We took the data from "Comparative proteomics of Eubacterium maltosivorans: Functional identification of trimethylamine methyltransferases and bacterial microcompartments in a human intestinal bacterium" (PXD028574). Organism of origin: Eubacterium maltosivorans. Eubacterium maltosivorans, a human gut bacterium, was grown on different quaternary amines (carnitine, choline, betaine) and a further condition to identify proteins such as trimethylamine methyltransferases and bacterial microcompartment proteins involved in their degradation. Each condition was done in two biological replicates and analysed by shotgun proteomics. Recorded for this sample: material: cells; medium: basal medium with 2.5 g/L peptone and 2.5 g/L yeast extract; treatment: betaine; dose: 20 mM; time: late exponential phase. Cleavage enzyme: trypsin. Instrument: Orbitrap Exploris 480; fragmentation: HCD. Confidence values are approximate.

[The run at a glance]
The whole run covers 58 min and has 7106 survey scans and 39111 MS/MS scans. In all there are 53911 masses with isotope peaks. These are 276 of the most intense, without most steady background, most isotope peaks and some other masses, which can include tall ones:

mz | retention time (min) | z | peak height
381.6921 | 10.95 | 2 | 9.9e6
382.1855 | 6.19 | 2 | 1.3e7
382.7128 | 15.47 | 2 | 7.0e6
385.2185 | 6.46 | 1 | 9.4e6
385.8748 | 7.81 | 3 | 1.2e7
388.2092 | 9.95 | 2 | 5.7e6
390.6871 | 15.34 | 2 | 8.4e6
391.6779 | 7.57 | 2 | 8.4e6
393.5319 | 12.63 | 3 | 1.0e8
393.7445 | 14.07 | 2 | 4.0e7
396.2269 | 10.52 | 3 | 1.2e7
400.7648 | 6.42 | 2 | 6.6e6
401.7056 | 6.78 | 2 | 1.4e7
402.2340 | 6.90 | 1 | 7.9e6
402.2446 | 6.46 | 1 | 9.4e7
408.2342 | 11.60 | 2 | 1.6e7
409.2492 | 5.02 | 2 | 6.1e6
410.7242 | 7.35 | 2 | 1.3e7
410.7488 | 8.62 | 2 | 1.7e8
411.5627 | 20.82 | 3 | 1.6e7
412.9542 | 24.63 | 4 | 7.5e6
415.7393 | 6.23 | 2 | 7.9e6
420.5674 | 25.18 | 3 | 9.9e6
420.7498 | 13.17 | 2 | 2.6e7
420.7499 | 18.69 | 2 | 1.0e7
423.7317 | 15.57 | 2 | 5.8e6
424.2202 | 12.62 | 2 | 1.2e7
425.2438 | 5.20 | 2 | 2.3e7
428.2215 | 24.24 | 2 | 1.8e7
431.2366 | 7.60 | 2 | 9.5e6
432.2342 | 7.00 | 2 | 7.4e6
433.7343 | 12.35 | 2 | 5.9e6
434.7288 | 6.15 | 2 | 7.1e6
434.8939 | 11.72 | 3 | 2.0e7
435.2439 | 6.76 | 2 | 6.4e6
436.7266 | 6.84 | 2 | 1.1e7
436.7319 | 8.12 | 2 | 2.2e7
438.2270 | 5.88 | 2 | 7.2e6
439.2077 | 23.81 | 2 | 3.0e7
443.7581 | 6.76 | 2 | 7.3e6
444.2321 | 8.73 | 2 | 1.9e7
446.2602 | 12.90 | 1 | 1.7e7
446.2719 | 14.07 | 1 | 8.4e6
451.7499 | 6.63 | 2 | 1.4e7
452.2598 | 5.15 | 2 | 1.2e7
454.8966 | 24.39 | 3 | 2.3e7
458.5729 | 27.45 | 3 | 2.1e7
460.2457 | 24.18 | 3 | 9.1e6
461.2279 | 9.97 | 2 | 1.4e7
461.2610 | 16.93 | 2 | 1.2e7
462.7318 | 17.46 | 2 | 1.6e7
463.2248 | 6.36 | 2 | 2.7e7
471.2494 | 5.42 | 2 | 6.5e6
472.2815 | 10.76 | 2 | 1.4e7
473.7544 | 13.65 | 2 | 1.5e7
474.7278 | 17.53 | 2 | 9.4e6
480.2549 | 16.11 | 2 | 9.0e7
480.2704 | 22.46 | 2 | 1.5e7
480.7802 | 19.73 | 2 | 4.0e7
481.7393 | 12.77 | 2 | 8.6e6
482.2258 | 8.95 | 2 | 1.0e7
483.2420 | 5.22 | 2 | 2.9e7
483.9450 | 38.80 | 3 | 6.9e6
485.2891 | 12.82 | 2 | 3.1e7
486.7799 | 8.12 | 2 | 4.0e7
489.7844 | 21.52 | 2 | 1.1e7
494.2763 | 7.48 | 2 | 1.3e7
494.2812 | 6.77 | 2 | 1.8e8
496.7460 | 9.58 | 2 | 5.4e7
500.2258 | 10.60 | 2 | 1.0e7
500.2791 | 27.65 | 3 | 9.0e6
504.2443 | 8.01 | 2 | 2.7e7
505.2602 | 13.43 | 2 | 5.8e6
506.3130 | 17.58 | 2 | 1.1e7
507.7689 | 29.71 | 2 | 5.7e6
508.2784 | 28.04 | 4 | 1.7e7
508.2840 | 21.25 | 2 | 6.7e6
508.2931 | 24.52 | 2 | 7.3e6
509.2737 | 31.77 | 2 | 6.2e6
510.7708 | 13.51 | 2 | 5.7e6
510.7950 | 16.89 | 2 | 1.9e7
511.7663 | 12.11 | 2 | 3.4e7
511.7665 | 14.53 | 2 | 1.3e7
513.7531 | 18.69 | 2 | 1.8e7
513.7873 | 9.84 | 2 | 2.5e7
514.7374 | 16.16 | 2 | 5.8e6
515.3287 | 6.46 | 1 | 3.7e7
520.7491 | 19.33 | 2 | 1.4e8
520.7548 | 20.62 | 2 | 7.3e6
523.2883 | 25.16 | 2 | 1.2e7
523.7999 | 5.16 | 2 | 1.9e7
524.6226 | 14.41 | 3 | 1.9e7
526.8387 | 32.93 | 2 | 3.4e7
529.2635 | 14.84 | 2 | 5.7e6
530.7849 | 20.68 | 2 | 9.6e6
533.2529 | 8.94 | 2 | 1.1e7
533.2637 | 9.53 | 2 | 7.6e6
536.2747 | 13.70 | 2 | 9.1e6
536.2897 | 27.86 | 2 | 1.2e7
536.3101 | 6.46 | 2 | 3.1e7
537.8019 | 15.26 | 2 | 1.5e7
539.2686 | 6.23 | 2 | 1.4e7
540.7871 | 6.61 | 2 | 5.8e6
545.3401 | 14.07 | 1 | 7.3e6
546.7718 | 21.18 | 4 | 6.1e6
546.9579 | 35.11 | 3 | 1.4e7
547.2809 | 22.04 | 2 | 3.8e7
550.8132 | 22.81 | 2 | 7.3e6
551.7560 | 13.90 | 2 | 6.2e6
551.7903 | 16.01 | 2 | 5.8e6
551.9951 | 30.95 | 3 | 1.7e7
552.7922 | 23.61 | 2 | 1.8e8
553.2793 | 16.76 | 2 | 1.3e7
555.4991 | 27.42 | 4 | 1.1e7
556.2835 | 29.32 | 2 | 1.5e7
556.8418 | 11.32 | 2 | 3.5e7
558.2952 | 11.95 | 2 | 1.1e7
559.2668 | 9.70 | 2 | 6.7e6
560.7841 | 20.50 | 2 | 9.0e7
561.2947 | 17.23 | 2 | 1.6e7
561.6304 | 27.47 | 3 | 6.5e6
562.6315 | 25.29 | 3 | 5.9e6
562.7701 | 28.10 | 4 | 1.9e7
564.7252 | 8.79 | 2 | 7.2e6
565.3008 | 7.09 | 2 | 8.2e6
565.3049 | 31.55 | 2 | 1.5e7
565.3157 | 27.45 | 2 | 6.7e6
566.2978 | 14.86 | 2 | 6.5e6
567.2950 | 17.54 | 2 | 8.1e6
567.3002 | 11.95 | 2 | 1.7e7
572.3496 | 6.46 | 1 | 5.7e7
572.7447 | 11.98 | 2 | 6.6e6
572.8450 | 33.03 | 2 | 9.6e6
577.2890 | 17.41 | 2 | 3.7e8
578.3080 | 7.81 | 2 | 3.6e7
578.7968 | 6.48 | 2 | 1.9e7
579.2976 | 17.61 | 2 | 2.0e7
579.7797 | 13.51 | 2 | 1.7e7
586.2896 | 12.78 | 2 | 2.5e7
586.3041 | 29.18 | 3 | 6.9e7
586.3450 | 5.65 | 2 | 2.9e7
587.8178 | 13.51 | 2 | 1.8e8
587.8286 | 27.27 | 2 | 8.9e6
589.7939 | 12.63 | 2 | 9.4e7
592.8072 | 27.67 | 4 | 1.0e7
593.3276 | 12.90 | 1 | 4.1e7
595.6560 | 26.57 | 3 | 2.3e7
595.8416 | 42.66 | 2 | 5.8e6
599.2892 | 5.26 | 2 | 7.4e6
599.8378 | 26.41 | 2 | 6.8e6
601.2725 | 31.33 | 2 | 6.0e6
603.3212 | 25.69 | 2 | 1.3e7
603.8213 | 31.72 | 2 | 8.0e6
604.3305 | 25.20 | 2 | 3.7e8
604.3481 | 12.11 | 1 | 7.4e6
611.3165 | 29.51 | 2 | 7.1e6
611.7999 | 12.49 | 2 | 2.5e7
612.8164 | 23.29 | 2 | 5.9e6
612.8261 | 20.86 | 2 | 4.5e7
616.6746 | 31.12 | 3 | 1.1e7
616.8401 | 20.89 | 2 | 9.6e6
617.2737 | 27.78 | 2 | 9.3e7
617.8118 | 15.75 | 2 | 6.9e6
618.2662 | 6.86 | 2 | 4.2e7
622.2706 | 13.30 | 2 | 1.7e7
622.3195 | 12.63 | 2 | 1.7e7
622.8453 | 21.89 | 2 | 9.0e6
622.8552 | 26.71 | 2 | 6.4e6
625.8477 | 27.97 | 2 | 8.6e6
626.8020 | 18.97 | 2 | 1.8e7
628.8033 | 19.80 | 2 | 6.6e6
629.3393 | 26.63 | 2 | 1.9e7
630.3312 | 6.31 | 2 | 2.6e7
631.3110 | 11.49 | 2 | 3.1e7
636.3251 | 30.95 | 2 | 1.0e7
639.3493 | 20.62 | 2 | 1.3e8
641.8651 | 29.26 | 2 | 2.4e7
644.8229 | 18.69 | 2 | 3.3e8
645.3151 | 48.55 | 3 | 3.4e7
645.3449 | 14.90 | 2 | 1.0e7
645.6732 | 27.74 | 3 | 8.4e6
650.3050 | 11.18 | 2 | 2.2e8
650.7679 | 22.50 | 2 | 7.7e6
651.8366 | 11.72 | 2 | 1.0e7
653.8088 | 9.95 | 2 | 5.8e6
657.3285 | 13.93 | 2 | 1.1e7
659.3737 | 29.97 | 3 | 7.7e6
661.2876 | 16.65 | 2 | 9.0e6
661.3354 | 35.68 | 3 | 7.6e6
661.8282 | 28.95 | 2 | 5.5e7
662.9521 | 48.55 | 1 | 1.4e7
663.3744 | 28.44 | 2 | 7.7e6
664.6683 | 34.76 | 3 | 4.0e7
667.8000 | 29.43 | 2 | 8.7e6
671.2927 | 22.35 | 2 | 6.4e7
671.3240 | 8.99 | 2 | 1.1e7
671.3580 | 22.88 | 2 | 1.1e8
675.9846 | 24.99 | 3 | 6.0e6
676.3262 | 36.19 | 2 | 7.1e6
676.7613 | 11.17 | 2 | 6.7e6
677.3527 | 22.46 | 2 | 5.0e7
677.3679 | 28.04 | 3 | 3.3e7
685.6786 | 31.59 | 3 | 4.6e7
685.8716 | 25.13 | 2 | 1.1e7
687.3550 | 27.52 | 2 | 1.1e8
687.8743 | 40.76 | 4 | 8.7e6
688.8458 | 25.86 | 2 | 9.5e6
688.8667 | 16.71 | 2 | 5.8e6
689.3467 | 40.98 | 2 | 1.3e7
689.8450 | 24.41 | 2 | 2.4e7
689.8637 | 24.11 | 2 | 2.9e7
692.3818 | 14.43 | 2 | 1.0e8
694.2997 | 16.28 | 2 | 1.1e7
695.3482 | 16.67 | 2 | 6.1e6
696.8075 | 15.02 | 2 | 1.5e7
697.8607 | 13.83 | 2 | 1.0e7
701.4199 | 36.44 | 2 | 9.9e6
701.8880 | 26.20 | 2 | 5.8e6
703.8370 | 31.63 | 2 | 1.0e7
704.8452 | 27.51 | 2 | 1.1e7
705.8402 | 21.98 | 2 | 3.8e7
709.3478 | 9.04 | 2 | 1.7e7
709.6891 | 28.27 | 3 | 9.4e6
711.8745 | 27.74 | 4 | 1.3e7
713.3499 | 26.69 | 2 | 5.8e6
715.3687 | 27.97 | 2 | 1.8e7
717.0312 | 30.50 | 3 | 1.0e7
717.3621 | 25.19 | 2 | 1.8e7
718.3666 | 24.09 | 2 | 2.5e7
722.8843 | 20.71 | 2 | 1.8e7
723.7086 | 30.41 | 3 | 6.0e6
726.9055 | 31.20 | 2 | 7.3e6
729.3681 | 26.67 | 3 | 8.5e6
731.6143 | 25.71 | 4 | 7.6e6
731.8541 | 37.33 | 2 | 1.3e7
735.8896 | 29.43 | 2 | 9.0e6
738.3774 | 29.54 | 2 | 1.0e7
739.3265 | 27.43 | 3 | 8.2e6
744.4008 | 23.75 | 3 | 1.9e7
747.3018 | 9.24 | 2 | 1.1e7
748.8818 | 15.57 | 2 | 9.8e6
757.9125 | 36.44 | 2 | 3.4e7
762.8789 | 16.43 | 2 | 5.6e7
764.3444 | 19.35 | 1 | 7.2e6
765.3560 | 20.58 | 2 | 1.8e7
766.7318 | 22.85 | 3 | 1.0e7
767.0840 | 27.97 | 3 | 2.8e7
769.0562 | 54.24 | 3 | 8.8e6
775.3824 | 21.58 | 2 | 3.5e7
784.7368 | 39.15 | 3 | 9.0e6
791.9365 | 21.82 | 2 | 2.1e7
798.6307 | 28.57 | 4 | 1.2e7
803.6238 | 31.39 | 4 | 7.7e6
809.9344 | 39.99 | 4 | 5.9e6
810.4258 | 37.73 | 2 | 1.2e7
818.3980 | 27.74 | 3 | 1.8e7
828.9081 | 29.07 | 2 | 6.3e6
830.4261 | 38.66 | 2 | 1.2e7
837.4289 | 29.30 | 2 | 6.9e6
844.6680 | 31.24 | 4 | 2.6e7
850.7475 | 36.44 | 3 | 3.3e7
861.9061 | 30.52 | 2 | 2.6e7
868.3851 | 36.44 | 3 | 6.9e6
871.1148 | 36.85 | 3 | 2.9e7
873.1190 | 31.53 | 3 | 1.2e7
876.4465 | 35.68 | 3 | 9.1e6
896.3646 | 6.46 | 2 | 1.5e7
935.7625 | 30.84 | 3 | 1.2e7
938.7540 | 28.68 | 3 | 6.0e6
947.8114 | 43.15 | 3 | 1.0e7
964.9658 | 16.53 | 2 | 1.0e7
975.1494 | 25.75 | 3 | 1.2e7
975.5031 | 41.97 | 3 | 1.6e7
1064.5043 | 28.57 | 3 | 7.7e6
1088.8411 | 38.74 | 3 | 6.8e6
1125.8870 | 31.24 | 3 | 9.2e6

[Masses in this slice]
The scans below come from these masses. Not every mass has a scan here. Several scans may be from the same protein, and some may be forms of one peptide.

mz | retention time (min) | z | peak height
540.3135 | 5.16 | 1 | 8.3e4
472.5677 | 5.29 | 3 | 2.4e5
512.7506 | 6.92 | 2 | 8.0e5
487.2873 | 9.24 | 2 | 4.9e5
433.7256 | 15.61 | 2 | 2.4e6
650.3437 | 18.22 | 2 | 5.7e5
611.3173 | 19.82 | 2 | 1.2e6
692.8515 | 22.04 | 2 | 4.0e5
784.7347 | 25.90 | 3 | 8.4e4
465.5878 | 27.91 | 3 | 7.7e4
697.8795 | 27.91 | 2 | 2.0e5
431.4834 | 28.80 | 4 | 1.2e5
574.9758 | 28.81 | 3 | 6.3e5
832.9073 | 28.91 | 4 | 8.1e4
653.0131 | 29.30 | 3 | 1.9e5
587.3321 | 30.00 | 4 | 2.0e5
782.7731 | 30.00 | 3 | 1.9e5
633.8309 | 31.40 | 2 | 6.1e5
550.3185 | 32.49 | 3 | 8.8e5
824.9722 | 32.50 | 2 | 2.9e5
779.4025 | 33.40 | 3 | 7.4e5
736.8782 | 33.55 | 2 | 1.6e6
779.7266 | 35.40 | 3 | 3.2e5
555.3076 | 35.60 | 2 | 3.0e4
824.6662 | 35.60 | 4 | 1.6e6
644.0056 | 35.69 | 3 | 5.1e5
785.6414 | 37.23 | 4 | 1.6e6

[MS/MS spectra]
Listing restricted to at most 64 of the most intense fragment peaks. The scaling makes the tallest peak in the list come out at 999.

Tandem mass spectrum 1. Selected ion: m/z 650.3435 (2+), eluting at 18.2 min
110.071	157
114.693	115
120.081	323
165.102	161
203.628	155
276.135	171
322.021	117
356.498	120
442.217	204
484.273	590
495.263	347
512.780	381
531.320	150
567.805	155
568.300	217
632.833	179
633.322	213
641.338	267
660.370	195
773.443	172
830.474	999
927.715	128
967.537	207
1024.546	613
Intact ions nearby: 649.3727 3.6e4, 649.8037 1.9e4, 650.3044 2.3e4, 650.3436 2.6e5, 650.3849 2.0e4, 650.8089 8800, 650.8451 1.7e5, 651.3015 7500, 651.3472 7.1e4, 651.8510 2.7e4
Matched peaks: 531.320 -> y5, 660.370 -> y6, 773.443 -> y7, 830.474 -> y8, 967.537 -> y9, 484.273 -> y9++, 1024.546 -> y10, 512.780 -> y10++, 276.135 -> b2, 567.805 -> y11-H2O++, 568.300 -> y11-NH3++, 641.338 -> precursor-H2O++, 110.071 -> imm H, 120.081 -> imm F
First choice: FQGHGIELGVSR (near certain)
Protein: V-type ATP synthase beta chain (atpB, A0A4P9C4Y7)

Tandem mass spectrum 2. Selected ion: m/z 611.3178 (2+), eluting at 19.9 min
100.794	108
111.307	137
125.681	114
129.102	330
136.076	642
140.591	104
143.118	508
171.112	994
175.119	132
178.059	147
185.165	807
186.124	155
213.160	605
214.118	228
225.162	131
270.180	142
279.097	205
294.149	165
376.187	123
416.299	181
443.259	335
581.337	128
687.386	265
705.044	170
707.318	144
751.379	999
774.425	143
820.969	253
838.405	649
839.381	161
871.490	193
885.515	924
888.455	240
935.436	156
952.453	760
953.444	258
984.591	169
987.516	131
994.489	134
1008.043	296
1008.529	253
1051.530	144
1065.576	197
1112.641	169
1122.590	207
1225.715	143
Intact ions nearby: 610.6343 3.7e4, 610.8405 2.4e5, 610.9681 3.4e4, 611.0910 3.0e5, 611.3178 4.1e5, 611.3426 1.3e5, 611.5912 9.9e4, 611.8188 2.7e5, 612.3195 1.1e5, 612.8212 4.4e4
Matched peaks: 294.149 -> y2, 751.379 -> y6, 376.187 -> y6++, 838.405 -> y7, 952.453 -> y8, 1051.530 -> y9, 171.112 -> b2, 270.180 -> b3, 129.102 -> y1-H2O, 443.259 -> y4-CH4SO, 888.455 -> y8-CH4SO, 935.436 -> y8-NH3, 143.118 -> a2
First choice: VAVNSPFNVM(ox)K (near certain)
Protein: 2-oxoglutarate oxidoreductase (CPZ25_019425, A0A4V1GMI4)

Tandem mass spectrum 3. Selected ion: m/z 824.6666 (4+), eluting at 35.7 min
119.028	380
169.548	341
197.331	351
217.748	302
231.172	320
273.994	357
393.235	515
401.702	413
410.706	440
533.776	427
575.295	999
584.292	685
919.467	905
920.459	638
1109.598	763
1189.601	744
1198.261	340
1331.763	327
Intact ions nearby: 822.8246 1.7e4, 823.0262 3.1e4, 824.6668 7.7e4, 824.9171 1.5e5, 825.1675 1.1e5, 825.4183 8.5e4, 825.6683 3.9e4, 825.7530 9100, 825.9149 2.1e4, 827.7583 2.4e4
Matched peaks: 1109.598 -> y11, 393.235 -> b3, 410.706 -> b7++, 919.467 -> b8, 533.776 -> b9++, 584.292 -> b10++, 401.702 -> b7-H2O++, 575.295 -> b10-H2O++
First choice: RVHPDNTVFTYQGDGDLASIGTAEIIHAAAR (toss-up)
Protein: 2-oxoglutarate oxidoreductase (CPZ25_019425, A0A4V1GMI4), if the peptide is right

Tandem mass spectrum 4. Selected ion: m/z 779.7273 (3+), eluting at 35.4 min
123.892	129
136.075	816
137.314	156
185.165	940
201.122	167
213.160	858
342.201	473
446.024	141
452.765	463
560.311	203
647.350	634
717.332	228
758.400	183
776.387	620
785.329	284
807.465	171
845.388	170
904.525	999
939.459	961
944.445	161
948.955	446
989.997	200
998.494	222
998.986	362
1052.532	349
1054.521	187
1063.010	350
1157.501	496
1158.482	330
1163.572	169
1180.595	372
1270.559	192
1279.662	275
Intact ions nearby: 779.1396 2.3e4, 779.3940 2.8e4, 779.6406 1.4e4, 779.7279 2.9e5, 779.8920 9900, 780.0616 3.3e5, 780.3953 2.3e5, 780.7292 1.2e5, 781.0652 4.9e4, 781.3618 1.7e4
Matched peaks: 560.311 -> y5, 647.350 -> y6, 776.387 -> y7, 939.459 -> y8, 1052.532 -> y9, 1180.595 -> y10, 1279.662 -> y11, 948.955 -> y17++, 998.494 -> y18++, 1063.010 -> y19++, 213.160 -> b2, 342.201 -> b3, 1163.572 -> y10-NH3, 185.165 -> a2, 136.075 -> imm Y
First choice: VLEVN(deam)GDKAMVQLYESSQGLR (very likely)
Protein: V-type ATP synthase beta chain (atpB, A0A4P9C4Y7)

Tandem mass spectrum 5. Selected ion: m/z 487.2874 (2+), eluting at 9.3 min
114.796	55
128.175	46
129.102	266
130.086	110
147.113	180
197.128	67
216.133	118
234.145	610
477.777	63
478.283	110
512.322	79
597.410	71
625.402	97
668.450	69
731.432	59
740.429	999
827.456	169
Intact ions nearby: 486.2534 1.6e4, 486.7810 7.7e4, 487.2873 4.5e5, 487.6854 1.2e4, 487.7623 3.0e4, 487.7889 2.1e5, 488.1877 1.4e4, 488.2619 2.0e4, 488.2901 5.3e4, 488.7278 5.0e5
Matched peaks: 147.113 -> y1, 234.145 -> y2, 512.322 -> b4, 625.402 -> b5, 740.429 -> b6, 827.456 -> b7, 129.102 -> y1-H2O, 130.086 -> y1-NH3, 216.133 -> y2-H2O, 597.410 -> a5, 478.283 -> precursor-H2O++
First choice: IRELIDSK (very likely) or LRELLDSK (long shot)
Protein: Triosephosphate isomerase (CPZ25_014530, A0A4P9CCL6)

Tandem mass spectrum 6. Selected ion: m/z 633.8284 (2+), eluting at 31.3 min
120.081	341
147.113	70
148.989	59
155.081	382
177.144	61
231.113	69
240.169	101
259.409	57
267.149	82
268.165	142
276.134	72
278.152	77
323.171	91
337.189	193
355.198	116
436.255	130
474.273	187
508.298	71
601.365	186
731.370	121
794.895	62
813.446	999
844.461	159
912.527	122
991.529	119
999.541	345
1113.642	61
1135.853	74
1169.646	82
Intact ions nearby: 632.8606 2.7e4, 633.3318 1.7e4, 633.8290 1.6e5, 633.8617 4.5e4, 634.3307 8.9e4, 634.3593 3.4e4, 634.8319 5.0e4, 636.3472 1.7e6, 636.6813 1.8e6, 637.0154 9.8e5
Matched peaks: 147.113 -> y1, 278.152 -> y2, 474.273 -> y4, 731.370 -> y6, 844.461 -> y7, 991.529 -> y8, 276.134 -> b3, 120.081 -> imm F
First choice: GAFFLQEPVMK (near certain)
Protein: Homocysteine biosynthesis enzyme sulfur-incorporation domain-containing protein (CPZ25_018535, A0A4P9CE27)

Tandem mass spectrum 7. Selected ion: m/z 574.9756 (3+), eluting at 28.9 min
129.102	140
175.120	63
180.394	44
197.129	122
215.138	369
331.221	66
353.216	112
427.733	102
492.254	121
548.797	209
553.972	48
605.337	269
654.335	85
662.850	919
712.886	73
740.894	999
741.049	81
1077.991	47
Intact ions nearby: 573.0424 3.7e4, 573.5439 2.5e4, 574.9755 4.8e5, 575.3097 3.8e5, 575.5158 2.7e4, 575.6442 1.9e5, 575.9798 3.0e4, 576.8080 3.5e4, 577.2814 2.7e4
Matched peaks: 175.120 -> y1, 331.221 -> y2, 427.733 -> y7++, 492.254 -> y8++, 548.797 -> y9++, 605.337 -> y10++, 662.850 -> y11++, 740.894 -> y13++, 654.335 -> y11-NH3++, 215.138 -> a2
First choice: EIGVDILEIGHSERR (near certain)
Protein: Triosephosphate isomerase (CPZ25_014530, A0A4P9CCL6)

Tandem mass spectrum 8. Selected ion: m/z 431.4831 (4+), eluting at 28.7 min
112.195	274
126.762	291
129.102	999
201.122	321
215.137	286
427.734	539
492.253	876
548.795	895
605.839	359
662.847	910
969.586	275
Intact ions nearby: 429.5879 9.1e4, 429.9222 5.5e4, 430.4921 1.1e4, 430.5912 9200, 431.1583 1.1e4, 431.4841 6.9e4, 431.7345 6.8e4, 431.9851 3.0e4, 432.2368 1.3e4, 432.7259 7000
Same neutral mass as scan 7, in a different charge state and at about the same time. The peaks in common include that scan's y7++, y8++, y9++ and y11++.
Matched peaks: 427.734 -> y7++, 492.253 -> y8++, 548.795 -> y9++, 662.847 -> y11++, 215.137 -> a2
First choice: EIGVDILEIGHSERR (very likely)
Protein: Triosephosphate isomerase (CPZ25_014530, A0A4P9CCL6)

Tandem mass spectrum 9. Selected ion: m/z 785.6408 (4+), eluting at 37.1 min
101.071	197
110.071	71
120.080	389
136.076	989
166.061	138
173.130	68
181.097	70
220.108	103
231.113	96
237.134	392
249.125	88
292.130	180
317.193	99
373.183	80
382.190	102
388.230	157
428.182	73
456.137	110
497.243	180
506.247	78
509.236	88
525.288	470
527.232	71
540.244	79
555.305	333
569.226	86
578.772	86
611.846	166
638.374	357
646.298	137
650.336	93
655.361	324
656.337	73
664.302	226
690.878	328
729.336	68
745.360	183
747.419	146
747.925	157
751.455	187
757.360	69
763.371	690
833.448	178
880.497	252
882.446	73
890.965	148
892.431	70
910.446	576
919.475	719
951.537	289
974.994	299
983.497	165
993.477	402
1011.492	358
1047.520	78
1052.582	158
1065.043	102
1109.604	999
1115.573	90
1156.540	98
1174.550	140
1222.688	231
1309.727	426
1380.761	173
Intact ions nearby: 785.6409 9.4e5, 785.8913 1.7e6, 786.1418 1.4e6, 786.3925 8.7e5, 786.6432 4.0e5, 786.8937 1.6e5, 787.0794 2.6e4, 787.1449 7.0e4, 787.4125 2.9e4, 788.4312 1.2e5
Matched peaks: 317.193 -> y3, 388.230 -> y4, 525.288 -> y5, 638.374 -> y6, 751.455 -> y7, 880.497 -> y8, 951.537 -> y9, 1052.582 -> y10, 1109.604 -> y11, 555.305 -> y11++, 1222.688 -> y12, 611.846 -> y12++, 1309.727 -> y13, 655.361 -> y13++, 1380.761 -> y14, 690.878 -> y14++, 747.419 -> y15++, 833.448 -> y17++, 890.965 -> y18++, 919.475 -> y19++, 983.497 -> y20++, 1065.043 -> y21++, 237.134 -> b2, 664.302 -> b6, 763.371 -> b7, 382.190 -> b7++, 910.446 -> b8, 1011.492 -> b9, 506.247 -> b9++, 1174.550 -> b10, 882.446 -> y18-NH3++, 974.994 -> y20-NH3++, 646.298 -> b6-H2O, 745.360 -> b7-H2O, 373.183 -> b7-H2O++, 892.431 -> b8-H2O, 993.477 -> b9-H2O, 497.243 -> b9-H2O++, 1156.540 -> b10-H2O, 578.772 -> b10-H2O++, 231.113 -> int FT-H2O, 249.125 -> int FT, 292.130 -> int YQ, 540.244 -> int FTYQ, 101.071 -> imm Q, 110.071 -> imm H, 120.080 -> imm F, 136.076 -> imm Y, 747.925 -> y15++ 13C
First choice: VHPDNTVFTYQGDGDLASIGTAEIIHAAAR (near certain)
Protein: 2-oxoglutarate oxidoreductase (CPZ25_019425, A0A4V1GMI4)

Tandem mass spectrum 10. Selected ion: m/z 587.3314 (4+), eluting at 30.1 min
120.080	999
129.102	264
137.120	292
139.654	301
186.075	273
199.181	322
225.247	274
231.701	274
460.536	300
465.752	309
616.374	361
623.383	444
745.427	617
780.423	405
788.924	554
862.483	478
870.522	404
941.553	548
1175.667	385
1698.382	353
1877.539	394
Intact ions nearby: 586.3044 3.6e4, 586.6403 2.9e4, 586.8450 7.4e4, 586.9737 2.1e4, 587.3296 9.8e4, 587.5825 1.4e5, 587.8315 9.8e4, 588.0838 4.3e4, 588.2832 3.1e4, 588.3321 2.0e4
Matched peaks: 870.522 -> y8, 941.553 -> y9, 1175.667 -> y11, 745.427 -> y15++, 788.924 -> y16++, 623.383 -> b6, 780.423 -> y16-NH3++, 120.080 -> imm F
First choice: GQKLPVFSGSGLPHAQLAAQIAR (very likely)
Protein: V-type ATP synthase beta chain (atpB, A0A4P9C4Y7)

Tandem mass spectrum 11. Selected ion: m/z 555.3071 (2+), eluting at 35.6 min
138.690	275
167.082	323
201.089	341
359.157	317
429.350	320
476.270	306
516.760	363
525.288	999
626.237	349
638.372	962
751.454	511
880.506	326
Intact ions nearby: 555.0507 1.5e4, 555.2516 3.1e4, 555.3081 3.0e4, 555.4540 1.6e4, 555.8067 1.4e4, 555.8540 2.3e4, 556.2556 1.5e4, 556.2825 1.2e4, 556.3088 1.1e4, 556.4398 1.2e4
Relative to scan 9, this peptide measures about 2029.93 Da lighter. Recurring here: that scan's y5, y6, y7 and y8.
Matched peaks: 525.288 -> y5, 638.372 -> y6, 751.454 -> y7, 880.506 -> y8, 476.270 -> y9++, 359.157 -> b4, 201.089 -> int AE
First choice: GTAEIIHAAAR (near certain)
Protein: 2-oxoglutarate oxidoreductase (CPZ25_019425, A0A4V1GMI4)

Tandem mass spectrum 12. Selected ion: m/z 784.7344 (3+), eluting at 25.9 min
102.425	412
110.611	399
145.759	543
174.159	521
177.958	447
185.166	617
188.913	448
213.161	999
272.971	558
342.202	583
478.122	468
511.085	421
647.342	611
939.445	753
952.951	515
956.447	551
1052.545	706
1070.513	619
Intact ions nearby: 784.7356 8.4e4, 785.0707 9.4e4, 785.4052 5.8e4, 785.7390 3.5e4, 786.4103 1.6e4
Against scan 4, this peptide measures about 15.02 Da heavier. The peaks in common include that scan's b2, b3, y6, y8 and y9. Moved by the same mass, divided by the ion's charge: that scan's y17++ to 956.447, y19++ to 1070.513.
Matched peaks: 647.342 -> y6, 939.445 -> y8, 1052.545 -> y9, 956.447 -> y17++, 1070.513 -> y19++, 213.161 -> b2, 342.202 -> b3, 185.166 -> a2
First choice: VLEVNGDKAM(ox)VQLYESSQGLR (very likely)
Protein: V-type ATP synthase beta chain (atpB, A0A4P9C4Y7)

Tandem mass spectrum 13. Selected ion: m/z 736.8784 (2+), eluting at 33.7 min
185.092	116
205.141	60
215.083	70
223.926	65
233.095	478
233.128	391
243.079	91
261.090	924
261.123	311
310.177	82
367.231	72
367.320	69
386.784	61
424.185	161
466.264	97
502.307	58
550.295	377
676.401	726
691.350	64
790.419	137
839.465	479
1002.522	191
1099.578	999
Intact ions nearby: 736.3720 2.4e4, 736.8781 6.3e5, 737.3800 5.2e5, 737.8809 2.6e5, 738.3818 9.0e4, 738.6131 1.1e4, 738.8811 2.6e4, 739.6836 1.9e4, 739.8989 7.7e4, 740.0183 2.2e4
Matched peaks: 310.177 -> y2, 466.264 -> y4, 676.401 -> y6, 839.465 -> y7, 1002.522 -> y8, 1099.578 -> y9, 550.295 -> y9++, 261.090 -> b2, 243.079 -> b2-H2O, 233.095 -> a2, 233.128 -> int PY-CO, 261.123 -> int PY, 367.231 -> int PLGV, 424.185 -> int PYY
First choice: EMIPYYPLGVYK (near certain)
Protein: 2-oxoglutarate oxidoreductase (CPZ25_019425, A0A4V1GMI4)

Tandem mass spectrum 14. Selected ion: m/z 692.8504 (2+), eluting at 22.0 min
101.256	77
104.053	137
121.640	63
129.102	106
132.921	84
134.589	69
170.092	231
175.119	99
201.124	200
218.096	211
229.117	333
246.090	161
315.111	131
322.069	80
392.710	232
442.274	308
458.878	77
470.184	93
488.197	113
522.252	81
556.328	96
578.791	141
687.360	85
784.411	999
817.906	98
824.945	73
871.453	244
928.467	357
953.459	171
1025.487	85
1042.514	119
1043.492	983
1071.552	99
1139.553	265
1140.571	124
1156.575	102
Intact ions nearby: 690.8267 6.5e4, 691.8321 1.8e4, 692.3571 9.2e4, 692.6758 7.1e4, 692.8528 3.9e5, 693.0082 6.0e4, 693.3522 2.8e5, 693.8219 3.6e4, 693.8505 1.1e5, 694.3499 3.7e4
Matched peaks: 175.119 -> y1, 442.274 -> y4, 556.328 -> y5, 687.360 -> y6, 784.411 -> y7, 392.710 -> y7++, 871.453 -> y8, 928.467 -> y9, 1043.492 -> y10, 522.252 -> y10++, 1156.575 -> y11, 578.791 -> y11++, 229.117 -> b2, 1139.553 -> b11, 1025.487 -> y10-H2O, 201.124 -> a2, 218.096 -> int MN-CO, 246.090 -> int MN, 104.053 -> imm M
First choice: LDIN(deam)GSPMNPVAR (near certain)
Protein: V-type ATP synthase beta chain (atpB, A0A4P9C4Y7)

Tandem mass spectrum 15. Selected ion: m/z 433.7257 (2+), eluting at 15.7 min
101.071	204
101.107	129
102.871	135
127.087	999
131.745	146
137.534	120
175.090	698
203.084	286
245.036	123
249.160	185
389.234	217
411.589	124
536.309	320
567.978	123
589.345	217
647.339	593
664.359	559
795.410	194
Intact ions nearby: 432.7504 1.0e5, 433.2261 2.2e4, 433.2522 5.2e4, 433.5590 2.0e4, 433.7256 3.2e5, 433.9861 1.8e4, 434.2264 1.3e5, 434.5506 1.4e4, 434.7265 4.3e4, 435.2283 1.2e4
Matched peaks: 389.234 -> y3, 536.309 -> y4, 664.359 -> y5, 795.410 -> y6, 203.084 -> b2, 647.339 -> y5-NH3, 175.090 -> a2, 101.071 -> imm Q, 101.107 -> imm K
First choice: AMQFIEK (near certain)
Protein: 2-oxoglutarate oxidoreductase (CPZ25_019425, A0A4V1GMI4)

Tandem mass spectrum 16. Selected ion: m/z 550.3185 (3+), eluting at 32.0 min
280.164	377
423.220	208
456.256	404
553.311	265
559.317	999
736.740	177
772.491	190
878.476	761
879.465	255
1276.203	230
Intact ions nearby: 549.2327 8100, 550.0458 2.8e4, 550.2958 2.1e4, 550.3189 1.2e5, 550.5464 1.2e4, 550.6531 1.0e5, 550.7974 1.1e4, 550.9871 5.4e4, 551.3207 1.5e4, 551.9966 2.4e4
Matched peaks: 559.317 -> y5, 280.164 -> y5++, 456.256 -> b4, 553.311 -> b5, 878.476 -> b8
First choice: RGIEPPIDVLPSLSR (very likely)
Protein: V-type ATP synthase beta chain (atpB, A0A4P9C4Y7)

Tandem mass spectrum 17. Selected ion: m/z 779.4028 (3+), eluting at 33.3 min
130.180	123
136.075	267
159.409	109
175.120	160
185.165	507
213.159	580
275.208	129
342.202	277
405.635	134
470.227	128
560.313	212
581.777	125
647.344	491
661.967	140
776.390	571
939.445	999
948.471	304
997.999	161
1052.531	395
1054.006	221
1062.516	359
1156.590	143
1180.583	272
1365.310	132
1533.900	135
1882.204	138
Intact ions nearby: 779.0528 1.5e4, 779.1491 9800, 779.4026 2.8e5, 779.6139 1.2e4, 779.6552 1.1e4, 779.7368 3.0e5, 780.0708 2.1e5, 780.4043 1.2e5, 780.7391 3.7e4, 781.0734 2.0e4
Relative to scan 4, this peptide measures about 0.97 Da lighter. Recurring here: scan 4's b2, b3, y5, y6, y7, y8, y9 and y10. Moved by the same mass, divided by the ion's charge: that scan's y17++ to 948.471, y18++ to 997.999, y19++ to 1062.516.
Matched peaks: 175.120 -> y1, 560.313 -> y5, 647.344 -> y6, 776.390 -> y7, 939.445 -> y8, 470.227 -> y8++, 1052.531 -> y9, 1180.583 -> y10, 948.471 -> y17++, 997.999 -> y18++, 1062.516 -> y19++, 213.159 -> b2, 342.202 -> b3, 1156.590 -> b11, 1054.006 -> y19-NH3++, 185.165 -> a2, 136.075 -> imm Y
First choice: VLEVNGDKAMVQLYESSQGLR (near certain)
Protein: V-type ATP synthase beta chain (atpB, A0A4P9C4Y7)

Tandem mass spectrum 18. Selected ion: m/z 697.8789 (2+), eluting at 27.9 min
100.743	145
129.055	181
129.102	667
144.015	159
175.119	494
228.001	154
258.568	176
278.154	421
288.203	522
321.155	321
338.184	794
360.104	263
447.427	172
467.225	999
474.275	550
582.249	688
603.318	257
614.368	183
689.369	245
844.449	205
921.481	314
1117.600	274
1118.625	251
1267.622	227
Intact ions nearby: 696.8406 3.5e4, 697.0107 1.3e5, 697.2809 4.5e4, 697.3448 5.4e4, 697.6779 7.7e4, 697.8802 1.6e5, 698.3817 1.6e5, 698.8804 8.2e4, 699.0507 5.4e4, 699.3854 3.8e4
Relative to scan 6, the neutral mass is about 128.10 Da heavier. Shared peaks include that scan's y2, y4 and y7.
Matched peaks: 278.154 -> y2, 474.275 -> y4, 603.318 -> y5, 844.449 -> y7, 921.481 -> b8, 1117.600 -> b10, 129.102 -> y1-H2O, 689.369 -> precursor-NH3++
First choice: KGAFFLQEPVMK (very likely)
Protein: Homocysteine biosynthesis enzyme sulfur-incorporation domain-containing protein (CPZ25_018535, A0A4P9CE27)

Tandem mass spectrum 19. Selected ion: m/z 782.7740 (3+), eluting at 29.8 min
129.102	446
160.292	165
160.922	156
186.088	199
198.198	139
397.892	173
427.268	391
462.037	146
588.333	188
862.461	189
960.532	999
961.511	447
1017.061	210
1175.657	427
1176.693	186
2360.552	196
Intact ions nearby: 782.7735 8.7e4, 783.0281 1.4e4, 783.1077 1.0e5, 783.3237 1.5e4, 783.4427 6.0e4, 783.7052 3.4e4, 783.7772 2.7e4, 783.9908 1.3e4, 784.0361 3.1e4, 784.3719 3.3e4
Matched peaks: 1175.657 -> y11, 588.333 -> y11++, 862.461 -> y17++, 960.532 -> y19++, 1017.061 -> y20++, 186.088 -> b2, 427.268 -> b4
First choice: GQKLPVFSGSGLPHAQLAAQIAR (toss-up)
Protein: V-type ATP synthase beta chain (atpB, A0A4P9C4Y7), if the peptide is right

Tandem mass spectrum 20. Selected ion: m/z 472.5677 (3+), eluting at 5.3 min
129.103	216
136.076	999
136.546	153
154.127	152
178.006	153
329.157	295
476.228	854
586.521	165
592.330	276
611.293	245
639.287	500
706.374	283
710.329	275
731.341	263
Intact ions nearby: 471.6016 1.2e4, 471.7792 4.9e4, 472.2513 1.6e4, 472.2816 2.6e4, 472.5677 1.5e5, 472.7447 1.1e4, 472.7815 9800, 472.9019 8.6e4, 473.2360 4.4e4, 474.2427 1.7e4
Matched peaks: 592.330 -> y5, 706.374 -> y6, 329.157 -> b3, 476.228 -> b4, 639.287 -> b5, 710.329 -> b6, 129.103 -> y1-H2O, 611.293 -> a5, 136.076 -> imm Y
First choice: RGDFYANTSKEK (very likely)
Protein: XRE family transcriptional regulator (CPZ25_005370, A0A4P9C5X8)

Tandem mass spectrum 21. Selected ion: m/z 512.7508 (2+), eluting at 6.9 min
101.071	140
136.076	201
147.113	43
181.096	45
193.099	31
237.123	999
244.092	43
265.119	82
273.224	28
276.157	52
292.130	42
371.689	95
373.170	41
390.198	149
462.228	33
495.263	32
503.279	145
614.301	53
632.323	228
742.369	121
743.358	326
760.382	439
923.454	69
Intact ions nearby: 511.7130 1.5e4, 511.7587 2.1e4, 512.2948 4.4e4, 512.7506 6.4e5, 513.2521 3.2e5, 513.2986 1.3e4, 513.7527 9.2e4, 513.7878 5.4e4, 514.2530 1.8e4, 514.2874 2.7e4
Matched peaks: 147.113 -> y1, 276.157 -> y2, 390.198 -> y3, 503.279 -> y4, 632.323 -> y5, 760.382 -> y6, 923.454 -> y7, 462.228 -> y7++, 265.119 -> b2, 373.170 -> y3-NH3, 742.369 -> y6-H2O, 743.358 -> y6-NH3, 371.689 -> y6-H2O++, 237.123 -> a2, 244.092 -> int NE, 292.130 -> int YQ, 101.071 -> imm Q, 136.076 -> imm Y
First choice: TYQEINEK (near certain)
Protein: Homocysteine biosynthesis enzyme sulfur-incorporation domain-containing protein (CPZ25_018535, A0A4P9CE27)

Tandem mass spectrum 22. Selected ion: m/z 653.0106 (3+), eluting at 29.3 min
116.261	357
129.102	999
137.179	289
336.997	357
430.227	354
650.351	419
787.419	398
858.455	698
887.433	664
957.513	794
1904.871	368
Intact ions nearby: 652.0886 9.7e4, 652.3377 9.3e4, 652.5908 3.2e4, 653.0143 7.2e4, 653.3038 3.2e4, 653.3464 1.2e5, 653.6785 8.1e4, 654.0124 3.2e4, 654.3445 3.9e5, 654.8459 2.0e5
Matched peaks: 650.351 -> y6, 787.419 -> y7, 858.455 -> y8, 957.513 -> y9, 887.433 -> b9, 129.102 -> y1-H2O
First choice: KMAEAGADILVAHMGLTTK (very likely)
Protein: Phosphoenolpyruvate hydrolase family protein (CPZ25_011260, A0A4P9C8R2)

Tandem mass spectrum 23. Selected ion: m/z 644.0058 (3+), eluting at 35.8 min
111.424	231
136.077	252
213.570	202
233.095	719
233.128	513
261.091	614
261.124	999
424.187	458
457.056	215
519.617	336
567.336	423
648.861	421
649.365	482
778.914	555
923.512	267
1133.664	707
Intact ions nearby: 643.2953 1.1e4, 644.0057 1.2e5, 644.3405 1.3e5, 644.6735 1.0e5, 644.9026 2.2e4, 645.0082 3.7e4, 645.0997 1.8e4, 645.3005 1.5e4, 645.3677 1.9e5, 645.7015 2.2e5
Relative to scan 13, the neutral mass is about 457.25 Da heavier. Recurring here: that scan's b2. Shifted by that mass, divided by the ion's charge: scan 13's y4 to 923.512 (y8 here), y6 to 1133.664 (y10 here), y9++ to 778.914 (y13++ here).
Matched peaks: 923.512 -> y8, 1133.664 -> y10, 567.336 -> y10++, 648.861 -> y11++, 778.914 -> y13++, 519.617 -> y13+++, 261.091 -> b2, 233.095 -> a2, 233.128 -> int PY-CO, 261.124 -> int PY, 424.187 -> int PYY, 136.077 -> imm Y, 649.365 -> y11++ 13C
First choice: EMIPYYPLGVYKDITK (very likely)
Protein: 2-oxoglutarate oxidoreductase (CPZ25_019425, A0A4V1GMI4)

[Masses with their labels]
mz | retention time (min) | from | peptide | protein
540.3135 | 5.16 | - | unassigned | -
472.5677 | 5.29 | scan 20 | RGDFYANTSKEK | XRE family transcriptional regulator (A0A4P9C5X8)
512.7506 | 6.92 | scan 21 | TYQEINEK | Homocysteine biosynthesis enzyme sulfur-incorporation domain-containing protein (A0A4P9CE27)
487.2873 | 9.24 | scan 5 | IRELIDSK | Triosephosphate isomerase (A0A4P9CCL6)
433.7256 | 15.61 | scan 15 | AMQFIEK | 2-oxoglutarate oxidoreductase (A0A4V1GMI4)
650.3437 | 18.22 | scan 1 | FQGHGIELGVSR | atpB
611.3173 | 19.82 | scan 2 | VAVNSPFNVM(ox)K | 2-oxoglutarate oxidoreductase (A0A4V1GMI4)
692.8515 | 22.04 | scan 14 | LDIN(deam)GSPMNPVAR | atpB
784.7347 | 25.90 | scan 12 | VLEVNGDKAM(ox)VQLYESSQGLR | atpB
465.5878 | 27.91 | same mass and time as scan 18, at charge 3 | KGAFFLQEPVMK | Homocysteine biosynthesis enzyme sulfur-incorporation domain-containing protein (A0A4P9CE27)
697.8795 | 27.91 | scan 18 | KGAFFLQEPVMK | Homocysteine biosynthesis enzyme sulfur-incorporation domain-containing protein (A0A4P9CE27)
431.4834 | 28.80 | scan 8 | EIGVDILEIGHSERR | Triosephosphate isomerase (A0A4P9CCL6)
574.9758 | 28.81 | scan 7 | EIGVDILEIGHSERR | Triosephosphate isomerase (A0A4P9CCL6)
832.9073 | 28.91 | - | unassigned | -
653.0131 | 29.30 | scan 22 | KMAEAGADILVAHMGLTTK | Phosphoenolpyruvate hydrolase family protein (A0A4P9C8R2)
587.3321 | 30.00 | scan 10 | GQKLPVFSGSGLPHAQLAAQIAR | atpB
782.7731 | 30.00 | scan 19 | GQKLPVFSGSGLPHAQLAAQIAR (uncertain) | atpB, if the peptide is right
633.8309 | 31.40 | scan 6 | GAFFLQEPVMK | Homocysteine biosynthesis enzyme sulfur-incorporation domain-containing protein (A0A4P9CE27)
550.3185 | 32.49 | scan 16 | RGIEPPIDVLPSLSR | atpB
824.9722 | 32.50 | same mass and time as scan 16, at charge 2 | RGIEPPIDVLPSLSR | atpB
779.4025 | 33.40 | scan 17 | VLEVNGDKAMVQLYESSQGLR | atpB
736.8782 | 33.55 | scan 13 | EMIPYYPLGVYK | 2-oxoglutarate oxidoreductase (A0A4V1GMI4)
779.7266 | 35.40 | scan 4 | VLEVN(deam)GDKAMVQLYESSQGLR | atpB
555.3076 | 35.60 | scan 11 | GTAEIIHAAAR | 2-oxoglutarate oxidoreductase (A0A4V1GMI4)
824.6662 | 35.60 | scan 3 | RVHPDNTVFTYQGDGDLASIGTAEIIHAAAR (uncertain) | 2-oxoglutarate oxidoreductase (A0A4V1GMI4), if the peptide is right
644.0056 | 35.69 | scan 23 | EMIPYYPLGVYKDITK | 2-oxoglutarate oxidoreductase (A0A4V1GMI4)
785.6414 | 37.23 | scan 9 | VHPDNTVFTYQGDGDLASIGTAEIIHAAAR | 2-oxoglutarate oxidoreductase (A0A4V1GMI4)

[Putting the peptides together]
- Scans 1, 4, 10, 12, 14, 16 and 17: 5 peptides of V-type ATP synthase beta chain (atpB, A0A4P9C4Y7). These scans cover residues 44-64, 72-83, 109-121, 144-166 and 336-350 of its 469 residues. Scan 19 may belong here too.
- Scans 2, 9, 11, 13, 15 and 23: 6 peptides of 2-oxoglutarate oxidoreductase (CPZ25_019425, A0A4V1GMI4). These scans cover residues 82-111, 176-186 and 224-246 of its 250 residues. Scan 3 may belong here too.
- Scans 5, 7 and 8: 2 peptides of Triosephosphate isomerase (CPZ25_014530, A0A4P9CCL6). These scans cover residues 50-57 and 87-101 of its 257 residues.
- Scans 6, 18 and 21: 3 peptides of Homocysteine biosynthesis enzyme sulfur-incorporation domain-containing protein (CPZ25_018535, A0A4P9CE27). These scans cover residues 4-11 and 357-368 of its 386 residues.